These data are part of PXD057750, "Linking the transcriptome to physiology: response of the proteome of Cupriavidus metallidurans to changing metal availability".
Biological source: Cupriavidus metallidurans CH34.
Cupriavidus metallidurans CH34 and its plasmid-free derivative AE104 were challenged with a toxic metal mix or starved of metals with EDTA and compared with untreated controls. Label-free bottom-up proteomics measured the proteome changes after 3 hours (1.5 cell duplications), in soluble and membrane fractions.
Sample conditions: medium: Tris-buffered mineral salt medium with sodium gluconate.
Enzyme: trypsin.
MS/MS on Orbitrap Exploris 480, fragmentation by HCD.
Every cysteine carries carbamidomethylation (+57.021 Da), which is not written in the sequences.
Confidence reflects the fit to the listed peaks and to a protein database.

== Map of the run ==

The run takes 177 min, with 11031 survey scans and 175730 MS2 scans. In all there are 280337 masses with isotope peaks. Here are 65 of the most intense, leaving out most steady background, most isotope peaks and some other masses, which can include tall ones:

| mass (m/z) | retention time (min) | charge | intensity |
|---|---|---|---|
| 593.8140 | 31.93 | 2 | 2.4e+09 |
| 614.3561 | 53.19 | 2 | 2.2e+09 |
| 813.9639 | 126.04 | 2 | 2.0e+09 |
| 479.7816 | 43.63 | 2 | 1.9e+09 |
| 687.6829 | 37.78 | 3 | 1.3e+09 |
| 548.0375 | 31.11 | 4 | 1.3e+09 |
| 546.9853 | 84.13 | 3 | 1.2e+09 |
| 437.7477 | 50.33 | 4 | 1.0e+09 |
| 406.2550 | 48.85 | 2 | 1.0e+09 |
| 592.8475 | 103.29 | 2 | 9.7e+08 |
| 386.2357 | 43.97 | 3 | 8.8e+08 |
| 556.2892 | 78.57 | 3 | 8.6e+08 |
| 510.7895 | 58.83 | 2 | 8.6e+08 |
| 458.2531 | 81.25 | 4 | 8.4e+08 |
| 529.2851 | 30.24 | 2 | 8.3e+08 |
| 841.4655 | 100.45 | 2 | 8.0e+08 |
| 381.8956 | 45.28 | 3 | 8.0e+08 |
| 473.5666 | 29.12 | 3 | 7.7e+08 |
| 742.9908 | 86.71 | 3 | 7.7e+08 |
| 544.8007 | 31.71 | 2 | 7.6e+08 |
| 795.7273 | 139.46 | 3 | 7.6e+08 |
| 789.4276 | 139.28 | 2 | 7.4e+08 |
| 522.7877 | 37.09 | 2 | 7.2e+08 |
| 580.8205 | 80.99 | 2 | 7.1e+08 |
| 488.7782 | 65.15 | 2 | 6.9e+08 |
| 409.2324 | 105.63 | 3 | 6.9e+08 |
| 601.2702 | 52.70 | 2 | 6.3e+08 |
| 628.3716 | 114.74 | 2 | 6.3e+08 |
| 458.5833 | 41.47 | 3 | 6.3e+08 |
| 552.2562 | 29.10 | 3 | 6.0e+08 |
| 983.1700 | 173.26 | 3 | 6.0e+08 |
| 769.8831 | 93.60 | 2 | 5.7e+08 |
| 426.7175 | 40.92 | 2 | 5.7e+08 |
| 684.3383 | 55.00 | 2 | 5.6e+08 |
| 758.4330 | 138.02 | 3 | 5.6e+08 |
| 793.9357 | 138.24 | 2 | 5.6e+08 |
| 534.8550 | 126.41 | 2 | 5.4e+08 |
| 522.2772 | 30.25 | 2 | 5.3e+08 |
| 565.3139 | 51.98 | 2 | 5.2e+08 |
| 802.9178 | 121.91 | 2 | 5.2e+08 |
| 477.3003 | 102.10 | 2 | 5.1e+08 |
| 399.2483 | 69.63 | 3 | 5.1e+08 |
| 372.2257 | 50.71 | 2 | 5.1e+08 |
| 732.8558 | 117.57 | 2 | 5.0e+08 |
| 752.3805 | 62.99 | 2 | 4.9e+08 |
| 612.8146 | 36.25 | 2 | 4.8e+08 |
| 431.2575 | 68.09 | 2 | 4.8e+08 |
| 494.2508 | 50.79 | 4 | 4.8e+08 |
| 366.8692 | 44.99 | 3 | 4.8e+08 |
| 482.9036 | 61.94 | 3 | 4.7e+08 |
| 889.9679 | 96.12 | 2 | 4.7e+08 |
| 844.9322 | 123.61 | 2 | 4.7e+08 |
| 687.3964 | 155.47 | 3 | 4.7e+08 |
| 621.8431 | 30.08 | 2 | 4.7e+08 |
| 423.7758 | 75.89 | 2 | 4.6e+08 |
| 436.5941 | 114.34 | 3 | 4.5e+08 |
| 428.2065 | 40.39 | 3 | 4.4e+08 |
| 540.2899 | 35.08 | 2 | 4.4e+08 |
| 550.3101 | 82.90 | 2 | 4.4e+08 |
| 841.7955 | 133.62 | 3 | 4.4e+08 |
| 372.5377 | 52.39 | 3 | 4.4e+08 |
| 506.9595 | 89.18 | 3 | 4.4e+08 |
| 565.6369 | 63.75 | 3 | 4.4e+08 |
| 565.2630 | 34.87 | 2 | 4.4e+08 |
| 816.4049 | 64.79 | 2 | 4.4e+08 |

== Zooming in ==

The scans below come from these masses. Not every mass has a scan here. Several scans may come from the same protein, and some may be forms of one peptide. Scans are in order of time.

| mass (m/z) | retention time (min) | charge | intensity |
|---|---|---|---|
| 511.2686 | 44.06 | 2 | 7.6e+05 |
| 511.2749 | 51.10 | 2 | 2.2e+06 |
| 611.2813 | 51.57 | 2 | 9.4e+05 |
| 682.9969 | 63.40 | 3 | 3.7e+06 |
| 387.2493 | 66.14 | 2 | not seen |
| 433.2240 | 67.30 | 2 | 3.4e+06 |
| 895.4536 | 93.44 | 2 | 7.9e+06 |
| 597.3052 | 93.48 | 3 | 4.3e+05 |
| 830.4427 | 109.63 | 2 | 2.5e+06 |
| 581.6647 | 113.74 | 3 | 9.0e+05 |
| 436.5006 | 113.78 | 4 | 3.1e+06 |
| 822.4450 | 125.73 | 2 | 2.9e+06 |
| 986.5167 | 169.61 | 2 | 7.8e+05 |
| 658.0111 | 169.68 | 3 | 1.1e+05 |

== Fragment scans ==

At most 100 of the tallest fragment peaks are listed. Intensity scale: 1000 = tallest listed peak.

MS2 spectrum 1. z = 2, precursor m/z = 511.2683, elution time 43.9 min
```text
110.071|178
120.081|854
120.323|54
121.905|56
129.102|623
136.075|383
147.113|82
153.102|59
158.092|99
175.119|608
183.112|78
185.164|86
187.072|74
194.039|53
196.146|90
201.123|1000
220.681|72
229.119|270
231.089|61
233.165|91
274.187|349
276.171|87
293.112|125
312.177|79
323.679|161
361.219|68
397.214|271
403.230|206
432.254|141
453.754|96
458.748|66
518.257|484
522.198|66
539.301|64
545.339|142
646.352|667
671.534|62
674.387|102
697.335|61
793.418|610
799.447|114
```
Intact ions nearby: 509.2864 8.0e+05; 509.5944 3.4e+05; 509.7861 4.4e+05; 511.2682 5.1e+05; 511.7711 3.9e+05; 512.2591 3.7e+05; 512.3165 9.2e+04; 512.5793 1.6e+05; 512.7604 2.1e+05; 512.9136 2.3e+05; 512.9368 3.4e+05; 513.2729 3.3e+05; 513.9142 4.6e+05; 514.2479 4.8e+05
Top candidate: DLFKDEVR
ID confidence: high
Fragment assignments:
ion	m/z
a2+	201.123
immonium F	120.081
y5+	646.352
y6+	793.418
y1+	175.119
y4+	518.257
y2+	274.187
y6++	397.214
b2+	229.119
y3+	403.230
y5++	323.679
y1-NH3+	158.092
y7++	453.754
internal FK	276.171

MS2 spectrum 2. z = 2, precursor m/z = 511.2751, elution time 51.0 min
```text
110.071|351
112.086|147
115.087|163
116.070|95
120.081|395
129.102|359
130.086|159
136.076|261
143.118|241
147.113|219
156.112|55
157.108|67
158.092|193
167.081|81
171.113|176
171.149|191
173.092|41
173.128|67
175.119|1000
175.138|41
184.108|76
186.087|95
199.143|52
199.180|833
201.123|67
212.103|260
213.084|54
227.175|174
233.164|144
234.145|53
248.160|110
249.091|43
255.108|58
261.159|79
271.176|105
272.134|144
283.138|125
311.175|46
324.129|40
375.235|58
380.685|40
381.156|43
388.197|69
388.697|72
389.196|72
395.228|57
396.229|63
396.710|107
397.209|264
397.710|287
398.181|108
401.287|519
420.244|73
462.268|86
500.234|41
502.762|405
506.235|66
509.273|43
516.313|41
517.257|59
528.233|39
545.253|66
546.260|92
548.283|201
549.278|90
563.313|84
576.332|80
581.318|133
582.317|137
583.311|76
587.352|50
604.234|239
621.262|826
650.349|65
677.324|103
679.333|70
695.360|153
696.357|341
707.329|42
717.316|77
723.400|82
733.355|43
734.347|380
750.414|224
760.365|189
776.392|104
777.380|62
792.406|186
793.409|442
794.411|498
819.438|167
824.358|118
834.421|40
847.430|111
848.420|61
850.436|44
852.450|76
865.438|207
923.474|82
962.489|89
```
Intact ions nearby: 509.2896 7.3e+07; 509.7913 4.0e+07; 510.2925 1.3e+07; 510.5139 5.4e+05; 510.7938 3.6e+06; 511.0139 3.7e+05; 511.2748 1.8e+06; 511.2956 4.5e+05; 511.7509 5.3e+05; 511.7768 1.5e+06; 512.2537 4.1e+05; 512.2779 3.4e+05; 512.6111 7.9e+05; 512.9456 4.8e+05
Top candidate: RDYADLLR
ID confidence: high
Fragment assignments:
ion	m/z
y1+	175.119
b5+	621.262
y3+	401.287
precursor-NH3++	502.762
b6+	734.347
immonium Y	136.076
b5-NH3+	604.234
y6+	750.414
y7+	865.438
y1-NH3+	158.092
a7+	819.438
immonium R-NH3	112.086
b2+	272.134
b7+	847.430
y2-NH3+	271.176
b6-NH3+	717.316
y1-H2O+	157.108
b4+	506.235
y7-NH3+	848.420
b2-NH3+	255.108
y5+	587.352
y4+	516.313
Probably co-isolated: VAEFGVSVSK/2 at m/z 511.78, with y1+ 147.113, b2+ 171.113, y2+ 234.145, y4+ 420.244, y6+ 576.332, y7+ 723.400, y8+ 852.450

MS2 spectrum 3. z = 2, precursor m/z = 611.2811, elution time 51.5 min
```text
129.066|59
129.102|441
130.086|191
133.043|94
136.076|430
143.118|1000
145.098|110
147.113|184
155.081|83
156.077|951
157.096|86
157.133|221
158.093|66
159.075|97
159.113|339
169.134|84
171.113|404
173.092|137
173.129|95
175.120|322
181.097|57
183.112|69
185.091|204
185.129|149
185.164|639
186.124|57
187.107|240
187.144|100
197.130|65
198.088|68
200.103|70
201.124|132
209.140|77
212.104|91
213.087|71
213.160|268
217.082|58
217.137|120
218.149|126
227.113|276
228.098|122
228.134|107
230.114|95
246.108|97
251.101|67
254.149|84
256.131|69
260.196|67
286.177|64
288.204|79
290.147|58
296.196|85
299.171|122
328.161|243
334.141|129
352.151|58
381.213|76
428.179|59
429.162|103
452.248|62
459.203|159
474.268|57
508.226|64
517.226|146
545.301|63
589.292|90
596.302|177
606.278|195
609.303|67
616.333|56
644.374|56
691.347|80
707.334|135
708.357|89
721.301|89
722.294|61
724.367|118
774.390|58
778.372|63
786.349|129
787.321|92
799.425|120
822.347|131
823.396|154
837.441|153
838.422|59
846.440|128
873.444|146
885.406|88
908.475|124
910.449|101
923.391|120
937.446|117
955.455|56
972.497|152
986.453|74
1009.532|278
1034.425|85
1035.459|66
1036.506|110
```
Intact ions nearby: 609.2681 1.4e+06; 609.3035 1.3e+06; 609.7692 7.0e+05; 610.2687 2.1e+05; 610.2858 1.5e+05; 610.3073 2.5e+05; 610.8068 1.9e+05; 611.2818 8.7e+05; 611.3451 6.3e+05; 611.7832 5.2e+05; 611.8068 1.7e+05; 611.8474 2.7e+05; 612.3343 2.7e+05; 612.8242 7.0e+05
Top candidate: AVQTTDFMTAH
ID confidence: high
Fragment assignments:
ion	m/z
a2+	143.118
y1+	156.077
b2+	171.113
y2+	227.113
y3+	328.161
y5+	606.278
y4+	459.203
y9-H2O++	517.226
y7+	822.347
b3+	299.171
y8+	923.391
y6+	721.301
y9-NH3+	1034.425
y6-H2O++	352.151

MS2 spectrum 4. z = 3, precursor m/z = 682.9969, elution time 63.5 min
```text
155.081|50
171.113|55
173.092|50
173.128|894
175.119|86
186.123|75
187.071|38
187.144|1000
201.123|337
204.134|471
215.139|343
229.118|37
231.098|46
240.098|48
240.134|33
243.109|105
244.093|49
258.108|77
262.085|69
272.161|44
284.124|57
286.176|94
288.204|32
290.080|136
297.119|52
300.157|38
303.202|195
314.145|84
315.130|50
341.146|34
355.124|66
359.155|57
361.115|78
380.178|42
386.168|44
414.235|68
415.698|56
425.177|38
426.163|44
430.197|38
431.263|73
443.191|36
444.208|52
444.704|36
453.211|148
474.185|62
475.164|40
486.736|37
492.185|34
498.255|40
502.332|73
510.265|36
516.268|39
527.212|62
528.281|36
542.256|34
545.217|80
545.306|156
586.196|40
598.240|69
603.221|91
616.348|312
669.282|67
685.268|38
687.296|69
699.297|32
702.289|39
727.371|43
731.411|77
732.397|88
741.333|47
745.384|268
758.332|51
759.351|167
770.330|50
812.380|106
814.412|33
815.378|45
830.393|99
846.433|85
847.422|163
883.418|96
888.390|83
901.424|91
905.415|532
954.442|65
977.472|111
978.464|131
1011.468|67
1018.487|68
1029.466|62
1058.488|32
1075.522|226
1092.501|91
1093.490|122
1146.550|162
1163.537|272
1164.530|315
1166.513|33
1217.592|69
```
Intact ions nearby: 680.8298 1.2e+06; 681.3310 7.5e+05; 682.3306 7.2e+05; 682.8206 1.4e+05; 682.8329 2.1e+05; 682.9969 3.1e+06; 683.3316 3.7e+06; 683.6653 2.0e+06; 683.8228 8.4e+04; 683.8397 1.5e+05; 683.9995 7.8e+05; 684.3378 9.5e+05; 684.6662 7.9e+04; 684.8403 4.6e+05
Top candidate: TIATEQDAAAGLCEANQVGK
ID confidence: high
Fragment assignments:
ion	m/z
a2+	187.144
y8+	905.415
y2+	204.134
b2+	215.139
y6+	616.348
y7+	745.384
y10+	1075.522
y3+	303.202
b7+	759.351
y11+	1146.550
y5+	545.306
y8++	453.211
internal CE	290.080
b8-H2O+	812.380
internal NQ	243.109
b8+	830.393
b9-H2O+	883.418
b3+	286.176
b9+	901.424
internal ANQ	314.145
y8-NH3+	888.390
internal CEA	361.115
internal EQ	258.108
y2-H2O+	186.123
y4+	431.263
y12+	1217.592
internal CE-CO	262.085
y9+	1018.487
y4-NH3+	414.235
b11-H2O+	1011.468
b10-H2O+	954.442
internal TEQD	474.185
internal TEQ	359.155
internal GL	171.113
y8-H2O++	444.208
internal QDA	315.130
internal AT	173.092
internal AT-H2O	155.081
internal QD	244.093
internal EQ-H2O	240.098
b7-H2O+	741.333
internal TE	231.098
internal QDAA	386.168
y7-H2O+	727.371
internal CEAN	475.164
b5-H2O+	498.255
b5+	516.268
internal DA	187.071
y6-NH3++	300.157
y5-NH3+	528.281
internal EANQ	443.191
internal TEQ-H2O	341.146
y10-NH3+	1058.488

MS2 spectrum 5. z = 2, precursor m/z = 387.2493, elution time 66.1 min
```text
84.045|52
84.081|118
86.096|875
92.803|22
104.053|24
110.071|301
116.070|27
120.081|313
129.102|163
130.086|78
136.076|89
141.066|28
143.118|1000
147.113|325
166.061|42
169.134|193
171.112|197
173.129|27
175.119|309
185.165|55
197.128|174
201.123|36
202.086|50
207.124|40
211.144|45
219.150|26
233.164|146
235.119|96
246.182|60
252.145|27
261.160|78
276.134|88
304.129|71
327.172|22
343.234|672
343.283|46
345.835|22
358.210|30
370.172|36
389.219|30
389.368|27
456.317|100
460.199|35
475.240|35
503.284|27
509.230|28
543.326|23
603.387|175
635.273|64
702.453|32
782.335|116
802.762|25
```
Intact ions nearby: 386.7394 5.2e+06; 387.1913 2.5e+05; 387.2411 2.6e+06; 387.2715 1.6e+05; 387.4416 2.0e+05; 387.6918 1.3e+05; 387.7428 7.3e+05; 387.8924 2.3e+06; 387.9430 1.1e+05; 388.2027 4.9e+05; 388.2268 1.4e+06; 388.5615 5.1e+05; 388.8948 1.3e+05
Top candidate: AVFLPVK
ID confidence: high
Fragment assignments:
ion	m/z
a2+	143.118
immonium L/I	86.096
y3+	343.234
y1+	147.113
immonium F	120.081
b2+	171.112
internal PV-CO	169.134
y5+	603.387
internal PV	197.128
y1-H2O+	129.102
internal FL-CO	233.164
immonium K-NH3	84.081
y4+	456.317
internal FL	261.160
y1-NH3+	130.086
y2+	246.182
internal LP	211.144
y6+	702.453
internal FLP	358.210

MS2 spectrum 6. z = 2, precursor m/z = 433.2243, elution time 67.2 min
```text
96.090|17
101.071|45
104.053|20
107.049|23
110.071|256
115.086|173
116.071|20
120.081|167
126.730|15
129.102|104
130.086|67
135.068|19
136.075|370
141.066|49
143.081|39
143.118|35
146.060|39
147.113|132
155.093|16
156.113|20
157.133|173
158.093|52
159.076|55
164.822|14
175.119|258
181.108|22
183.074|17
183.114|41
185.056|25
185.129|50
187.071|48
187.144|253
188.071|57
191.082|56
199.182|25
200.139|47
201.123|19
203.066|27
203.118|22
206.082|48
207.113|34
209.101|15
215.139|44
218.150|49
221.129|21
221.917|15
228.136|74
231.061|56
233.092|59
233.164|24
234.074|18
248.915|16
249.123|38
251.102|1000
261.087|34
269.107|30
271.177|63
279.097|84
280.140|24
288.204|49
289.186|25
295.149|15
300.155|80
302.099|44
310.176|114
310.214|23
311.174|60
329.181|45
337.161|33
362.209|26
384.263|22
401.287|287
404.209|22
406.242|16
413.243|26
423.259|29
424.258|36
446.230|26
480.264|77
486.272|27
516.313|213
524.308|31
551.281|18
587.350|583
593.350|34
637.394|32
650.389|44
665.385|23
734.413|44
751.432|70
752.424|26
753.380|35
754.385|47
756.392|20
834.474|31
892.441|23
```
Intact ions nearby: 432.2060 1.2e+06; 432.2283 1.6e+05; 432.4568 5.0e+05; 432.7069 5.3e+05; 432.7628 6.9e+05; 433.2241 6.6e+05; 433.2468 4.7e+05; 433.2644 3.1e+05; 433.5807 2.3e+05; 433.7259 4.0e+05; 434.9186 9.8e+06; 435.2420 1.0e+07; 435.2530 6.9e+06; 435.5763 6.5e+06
Compared with scan 2, the neutral mass is about 156.10 Da lighter. Recurring here: scan 2's y1+, y3+, y4+ and y5+.
Top candidate: DYADLLR
ID confidence: high
Fragment assignments:
ion	m/z
a2+	251.102
y5+	587.350
immonium Y	136.075
y3+	401.287
y1+	175.119
y4+	516.313
b2+	279.097
internal ADL	300.155
y2-NH3+	271.177
internal AD-CO	159.076
y1-NH3+	158.093
y2+	288.204
internal AD	187.071
b2-H2O+	261.087
y3-NH3+	384.263
Probably co-isolated: INLTLYK/2 at m/z 432.76, with y1+ 147.113, b2+ 228.136, y2+ 310.176, y3+ 423.259, y4+ 524.308, y5+ 637.394, y6+ 751.432

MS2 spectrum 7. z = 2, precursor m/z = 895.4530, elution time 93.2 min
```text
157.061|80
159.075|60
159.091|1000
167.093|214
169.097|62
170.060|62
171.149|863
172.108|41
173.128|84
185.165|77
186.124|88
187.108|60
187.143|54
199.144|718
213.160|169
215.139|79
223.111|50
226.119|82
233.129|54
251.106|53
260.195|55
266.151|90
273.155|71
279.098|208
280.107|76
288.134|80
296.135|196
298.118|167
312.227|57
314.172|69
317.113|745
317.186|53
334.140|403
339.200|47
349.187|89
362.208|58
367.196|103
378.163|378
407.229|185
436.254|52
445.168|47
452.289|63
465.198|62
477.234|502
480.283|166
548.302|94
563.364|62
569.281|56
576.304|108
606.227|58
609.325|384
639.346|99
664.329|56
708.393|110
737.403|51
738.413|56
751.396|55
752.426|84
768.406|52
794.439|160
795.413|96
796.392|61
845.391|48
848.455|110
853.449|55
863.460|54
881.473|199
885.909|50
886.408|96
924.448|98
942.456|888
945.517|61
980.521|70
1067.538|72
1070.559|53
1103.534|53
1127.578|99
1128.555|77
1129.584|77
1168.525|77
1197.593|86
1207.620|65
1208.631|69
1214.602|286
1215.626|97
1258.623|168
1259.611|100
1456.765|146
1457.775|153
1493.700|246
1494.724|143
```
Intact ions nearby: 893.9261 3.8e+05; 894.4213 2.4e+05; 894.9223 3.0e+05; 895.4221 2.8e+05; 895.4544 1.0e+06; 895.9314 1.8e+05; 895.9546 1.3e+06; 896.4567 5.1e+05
Top candidate: VVYDVSGKPPATIEWE
ID confidence: high
Fragment assignments:
ion	m/z
immonium W	159.091
y8+	942.456
a2+	171.149
b2+	199.144
b4+	477.234
y2+	334.140
internal PPATIE	609.325
y11+	1214.602
internal YD	279.098
internal PPATI	480.283
b14+ isotope	1457.775
b14+	1456.765
b8+	848.455
b5+	576.304
internal PPAT	367.196
y10+	1127.578
y8-H2O+	924.448
b11-H2O++	548.302
internal PPA	266.151
internal GK	186.124
b12-NH3+	1197.593
internal TI	215.139
internal SGK	273.155
internal YDVS	465.198
internal PA	169.097
y14++	796.392
b9+	945.517
internal VS	187.108
b3+	362.208
internal TI-CO	187.143
y9+	1070.559
y7+	845.391
y3-H2O+	445.168

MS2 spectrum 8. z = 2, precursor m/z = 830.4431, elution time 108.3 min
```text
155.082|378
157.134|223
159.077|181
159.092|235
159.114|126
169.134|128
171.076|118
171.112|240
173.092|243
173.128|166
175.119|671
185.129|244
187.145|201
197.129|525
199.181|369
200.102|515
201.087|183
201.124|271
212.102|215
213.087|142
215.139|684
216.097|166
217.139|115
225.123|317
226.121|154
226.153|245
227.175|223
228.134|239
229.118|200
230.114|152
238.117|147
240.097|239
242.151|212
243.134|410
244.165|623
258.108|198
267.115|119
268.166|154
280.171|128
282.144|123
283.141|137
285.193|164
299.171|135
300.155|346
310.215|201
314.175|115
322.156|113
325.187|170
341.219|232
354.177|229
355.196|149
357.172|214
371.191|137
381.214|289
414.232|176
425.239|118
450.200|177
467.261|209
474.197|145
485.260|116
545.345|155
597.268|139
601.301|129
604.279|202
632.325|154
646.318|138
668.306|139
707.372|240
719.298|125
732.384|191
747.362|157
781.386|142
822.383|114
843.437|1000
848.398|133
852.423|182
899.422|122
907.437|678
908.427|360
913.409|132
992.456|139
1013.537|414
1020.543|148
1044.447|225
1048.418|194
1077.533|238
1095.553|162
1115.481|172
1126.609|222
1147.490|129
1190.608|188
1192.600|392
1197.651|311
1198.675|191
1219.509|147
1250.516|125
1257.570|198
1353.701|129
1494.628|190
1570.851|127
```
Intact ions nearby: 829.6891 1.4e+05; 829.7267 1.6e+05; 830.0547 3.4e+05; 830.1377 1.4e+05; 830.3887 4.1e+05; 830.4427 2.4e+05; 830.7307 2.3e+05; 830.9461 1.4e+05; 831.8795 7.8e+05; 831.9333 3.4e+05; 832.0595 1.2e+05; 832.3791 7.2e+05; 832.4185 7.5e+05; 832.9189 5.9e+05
Top candidate: ELGVALGLPPEM(ox)VYR
ID confidence: fairly high
Fragment assignments:
ion	m/z
y7-CH4SO+	843.437
a2+	215.139
y7+	907.437
y1+	175.119
y9-CH4SO+	1013.537
b2+	243.134
b3+	300.155
b2-H2O+	225.123
b4-H2O+	381.214
y9+	1077.533
y10+	1190.608
b3-H2O+	282.144

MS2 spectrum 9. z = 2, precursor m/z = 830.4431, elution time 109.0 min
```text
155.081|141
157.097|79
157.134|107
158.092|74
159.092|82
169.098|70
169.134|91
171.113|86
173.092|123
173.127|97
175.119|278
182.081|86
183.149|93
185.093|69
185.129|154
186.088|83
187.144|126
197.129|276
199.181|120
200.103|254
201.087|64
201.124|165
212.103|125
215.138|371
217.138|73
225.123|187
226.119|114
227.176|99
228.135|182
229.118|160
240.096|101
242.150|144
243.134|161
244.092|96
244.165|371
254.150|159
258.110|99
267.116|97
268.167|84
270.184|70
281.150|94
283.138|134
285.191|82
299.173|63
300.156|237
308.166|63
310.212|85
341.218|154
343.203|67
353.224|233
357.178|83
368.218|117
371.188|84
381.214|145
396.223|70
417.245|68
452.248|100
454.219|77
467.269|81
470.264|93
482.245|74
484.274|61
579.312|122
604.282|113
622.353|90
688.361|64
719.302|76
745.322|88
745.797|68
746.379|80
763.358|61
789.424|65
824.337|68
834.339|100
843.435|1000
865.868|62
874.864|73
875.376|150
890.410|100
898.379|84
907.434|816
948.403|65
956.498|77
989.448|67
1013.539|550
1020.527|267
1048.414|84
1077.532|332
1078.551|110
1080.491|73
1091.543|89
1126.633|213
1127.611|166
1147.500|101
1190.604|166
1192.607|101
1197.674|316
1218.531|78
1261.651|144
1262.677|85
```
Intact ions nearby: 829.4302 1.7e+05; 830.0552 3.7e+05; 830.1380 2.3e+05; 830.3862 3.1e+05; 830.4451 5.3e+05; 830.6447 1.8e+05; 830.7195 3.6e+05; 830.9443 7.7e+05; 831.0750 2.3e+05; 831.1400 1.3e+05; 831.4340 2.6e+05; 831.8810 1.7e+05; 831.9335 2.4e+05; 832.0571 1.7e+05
Same precursor as scan 8. Shared peaks include that scan's b2+, b3+, y1+, y7+, y9+ and y10+.
Top candidate: ELGVALGLPPEM(ox)VYR
ID confidence: high
Fragment assignments:
ion	m/z
y7-CH4SO+	843.435
y7+	907.434
y9-CH4SO+	1013.539
a2+	215.138
y9+	1077.532
y1+	175.119
y8+	1020.527
b3+	300.156
b2-H2O+	225.123
internal GVA	228.135
y10+	1190.604
b2+	243.134
internal LGVA	341.218
b4-H2O+	381.214
y11+	1261.651
internal ALG	242.150
y7-NH3+	890.410
b5-H2O+	452.248
b5+	470.264
b7-H2O+	622.353
internal GLP	268.167
y6-CH4SO+	746.379
y7++	454.219
y1-NH3+	158.092

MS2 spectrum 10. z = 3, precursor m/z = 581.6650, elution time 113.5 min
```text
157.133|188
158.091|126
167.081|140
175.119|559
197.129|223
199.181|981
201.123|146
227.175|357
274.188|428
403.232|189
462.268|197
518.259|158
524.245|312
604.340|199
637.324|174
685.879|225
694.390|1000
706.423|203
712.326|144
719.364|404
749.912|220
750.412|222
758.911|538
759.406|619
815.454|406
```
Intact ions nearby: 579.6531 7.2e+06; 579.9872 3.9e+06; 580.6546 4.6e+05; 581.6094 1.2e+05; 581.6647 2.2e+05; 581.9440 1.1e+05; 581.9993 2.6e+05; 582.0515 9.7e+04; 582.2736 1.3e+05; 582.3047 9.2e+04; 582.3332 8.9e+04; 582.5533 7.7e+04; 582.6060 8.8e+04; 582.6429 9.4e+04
Against scan 1, this peptide measures about 721.45 Da heavier. The peaks in common include scan 1's y1+, y2+, y3+ and y4+.
Top candidate: LLEPLRDLFKDEVR
ID confidence: high
Fragment assignments:
ion	m/z
y11++	694.390
a2+	199.181
y12++ isotope	759.406
y1+	175.119
y12++	758.911
y2+	274.188
y13++	815.454
b2+	227.175
y11-NH3++	685.879
y12-H2O++ isotope	750.412
y12-H2O++	749.912
y3+	403.232
y4+	518.259
y1-NH3+	158.091

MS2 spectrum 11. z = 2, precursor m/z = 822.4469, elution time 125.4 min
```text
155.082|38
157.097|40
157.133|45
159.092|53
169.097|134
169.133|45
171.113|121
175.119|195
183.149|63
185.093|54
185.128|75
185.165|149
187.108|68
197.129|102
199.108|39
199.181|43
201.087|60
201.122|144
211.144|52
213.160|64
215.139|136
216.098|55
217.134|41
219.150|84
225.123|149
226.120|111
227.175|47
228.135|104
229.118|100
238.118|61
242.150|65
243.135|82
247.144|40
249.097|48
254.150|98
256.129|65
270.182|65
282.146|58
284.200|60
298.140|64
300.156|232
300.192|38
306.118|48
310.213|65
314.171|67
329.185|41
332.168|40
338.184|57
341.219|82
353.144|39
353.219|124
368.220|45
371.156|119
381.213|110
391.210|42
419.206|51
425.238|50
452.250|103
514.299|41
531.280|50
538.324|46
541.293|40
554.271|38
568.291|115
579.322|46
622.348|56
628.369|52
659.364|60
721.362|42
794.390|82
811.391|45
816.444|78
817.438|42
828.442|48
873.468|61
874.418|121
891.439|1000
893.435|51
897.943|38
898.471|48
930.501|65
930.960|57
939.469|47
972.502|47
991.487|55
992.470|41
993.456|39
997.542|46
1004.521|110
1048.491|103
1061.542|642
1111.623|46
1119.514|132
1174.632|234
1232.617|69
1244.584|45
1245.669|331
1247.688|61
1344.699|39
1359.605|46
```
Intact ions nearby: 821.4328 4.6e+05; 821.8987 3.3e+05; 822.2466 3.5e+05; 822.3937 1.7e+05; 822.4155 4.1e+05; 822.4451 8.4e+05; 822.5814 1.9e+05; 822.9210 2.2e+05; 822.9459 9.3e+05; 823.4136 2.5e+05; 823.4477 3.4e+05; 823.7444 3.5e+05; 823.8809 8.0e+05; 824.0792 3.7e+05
Against scan 8, this peptide measures about 15.99 Da lighter. Shared peaks include scan 8's b2+, b3+ and y1+. Moved by the same mass: that scan's y7+ to 891.439, y9+ to 1061.542, y10+ to 1174.632.
Top candidate: ELGVALGLPPEMVYR
ID confidence: high
Fragment assignments:
ion	m/z
y7+	891.439
y9+	1061.542
y11+	1245.669
y10+	1174.632
b3+	300.156
y1+	175.119
b2-H2O+	225.123
a2+	215.139
y7-NH3+	874.418
internal LG	171.113
y4+	568.291
b4-H2O+	381.213
y8+	1004.521
internal GVA	228.135
b5-H2O+	452.250
y6+	794.390
b2+	243.135
internal LGVA	341.219
internal AL	185.128
internal ALG	242.150
internal LGV	270.182
internal LP-CO	183.149
internal VAL	284.200
b3-H2O+	282.146
y2+	338.184
b7-H2O+	622.348
internal LP	211.144
y9++	531.280
internal AL-CO	157.133
internal GV	157.097

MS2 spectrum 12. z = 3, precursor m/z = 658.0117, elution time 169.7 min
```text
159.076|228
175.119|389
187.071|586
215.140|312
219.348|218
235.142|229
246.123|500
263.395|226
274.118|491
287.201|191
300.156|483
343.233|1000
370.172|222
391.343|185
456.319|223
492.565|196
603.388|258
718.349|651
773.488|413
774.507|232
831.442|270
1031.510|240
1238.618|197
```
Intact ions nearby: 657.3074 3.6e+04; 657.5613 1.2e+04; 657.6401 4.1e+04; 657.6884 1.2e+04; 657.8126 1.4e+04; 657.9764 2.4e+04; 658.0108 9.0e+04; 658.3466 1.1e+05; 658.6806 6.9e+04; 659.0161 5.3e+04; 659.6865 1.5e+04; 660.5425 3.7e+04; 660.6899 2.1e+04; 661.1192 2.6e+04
Compared with scan 5, this peptide measures about 1198.53 Da heavier. Recurring here: scan 5's y3+, y4+ and y5+.
Top candidate: SWYDLTSQAFAVFLPVK
ID confidence: fairly high
Fragment assignments:
ion	m/z
y3+	343.233
a2+	246.123
b2+	274.118
y7+	773.488
y5+	603.388
y4+	456.319

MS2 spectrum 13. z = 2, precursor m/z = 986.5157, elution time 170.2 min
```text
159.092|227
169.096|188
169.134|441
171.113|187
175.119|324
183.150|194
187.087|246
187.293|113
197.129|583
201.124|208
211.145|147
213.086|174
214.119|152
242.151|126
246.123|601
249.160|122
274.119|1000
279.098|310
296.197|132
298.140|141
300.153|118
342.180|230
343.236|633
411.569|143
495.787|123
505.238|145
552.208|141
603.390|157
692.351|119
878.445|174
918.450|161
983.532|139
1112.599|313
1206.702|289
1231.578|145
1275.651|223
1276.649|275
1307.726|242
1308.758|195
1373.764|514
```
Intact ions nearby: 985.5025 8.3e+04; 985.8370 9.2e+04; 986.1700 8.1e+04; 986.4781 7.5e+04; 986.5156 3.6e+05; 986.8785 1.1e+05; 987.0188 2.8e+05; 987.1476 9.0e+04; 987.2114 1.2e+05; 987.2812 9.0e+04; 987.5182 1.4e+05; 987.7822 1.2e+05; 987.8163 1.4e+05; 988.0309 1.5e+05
Same neutral mass as scan 12, in a different charge state and at about the same time. Recurring here: scan 12's b2+, y3+ and y5+.
Top candidate: SWYDLTSQAFAVFLPVK
ID confidence: fairly high
Fragment assignments:
ion	m/z
b2+	274.119
y3+	343.236
a2+	246.123
y11+	1206.702
y12+	1307.726
immonium W	159.092
y5+	603.390
b4+	552.208

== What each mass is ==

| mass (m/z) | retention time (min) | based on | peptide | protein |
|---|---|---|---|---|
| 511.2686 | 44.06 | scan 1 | DLFKDEVR | guaA |
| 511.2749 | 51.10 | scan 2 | RDYADLLR | guaA |
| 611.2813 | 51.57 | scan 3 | AVQTTDFMTAH | guaA |
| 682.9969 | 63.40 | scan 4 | TIATEQDAAAGLCEANQVGK | guaA |
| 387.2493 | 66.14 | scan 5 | AVFLPVK | guaA |
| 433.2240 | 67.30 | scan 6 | DYADLLR | guaA |
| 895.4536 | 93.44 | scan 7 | VVYDVSGKPPATIEWE | guaA |
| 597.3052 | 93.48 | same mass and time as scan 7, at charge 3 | VVYDVSGKPPATIEWE | guaA |
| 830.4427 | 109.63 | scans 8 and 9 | ELGVALGLPPEM(ox)VYR | guaA |
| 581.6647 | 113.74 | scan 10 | LLEPLRDLFKDEVR | guaA |
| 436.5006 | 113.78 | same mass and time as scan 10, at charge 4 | LLEPLRDLFKDEVR | guaA |
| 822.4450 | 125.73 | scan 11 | ELGVALGLPPEMVYR | guaA |
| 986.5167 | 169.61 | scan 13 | SWYDLTSQAFAVFLPVK | guaA |
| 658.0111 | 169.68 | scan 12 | SWYDLTSQAFAVFLPVK | guaA |

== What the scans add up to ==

- Scans 1, 2, 3, 4, 5, 6, 7, 8, 9, 10, 11, 12 and 13: 10 peptides of GMP synthase [glutamine-hydrolyzing] (guaA, Q1LND0). These scans cover residues 367-395, 413-420, 433-469, 488-498 and 524-539 of its 539 residues.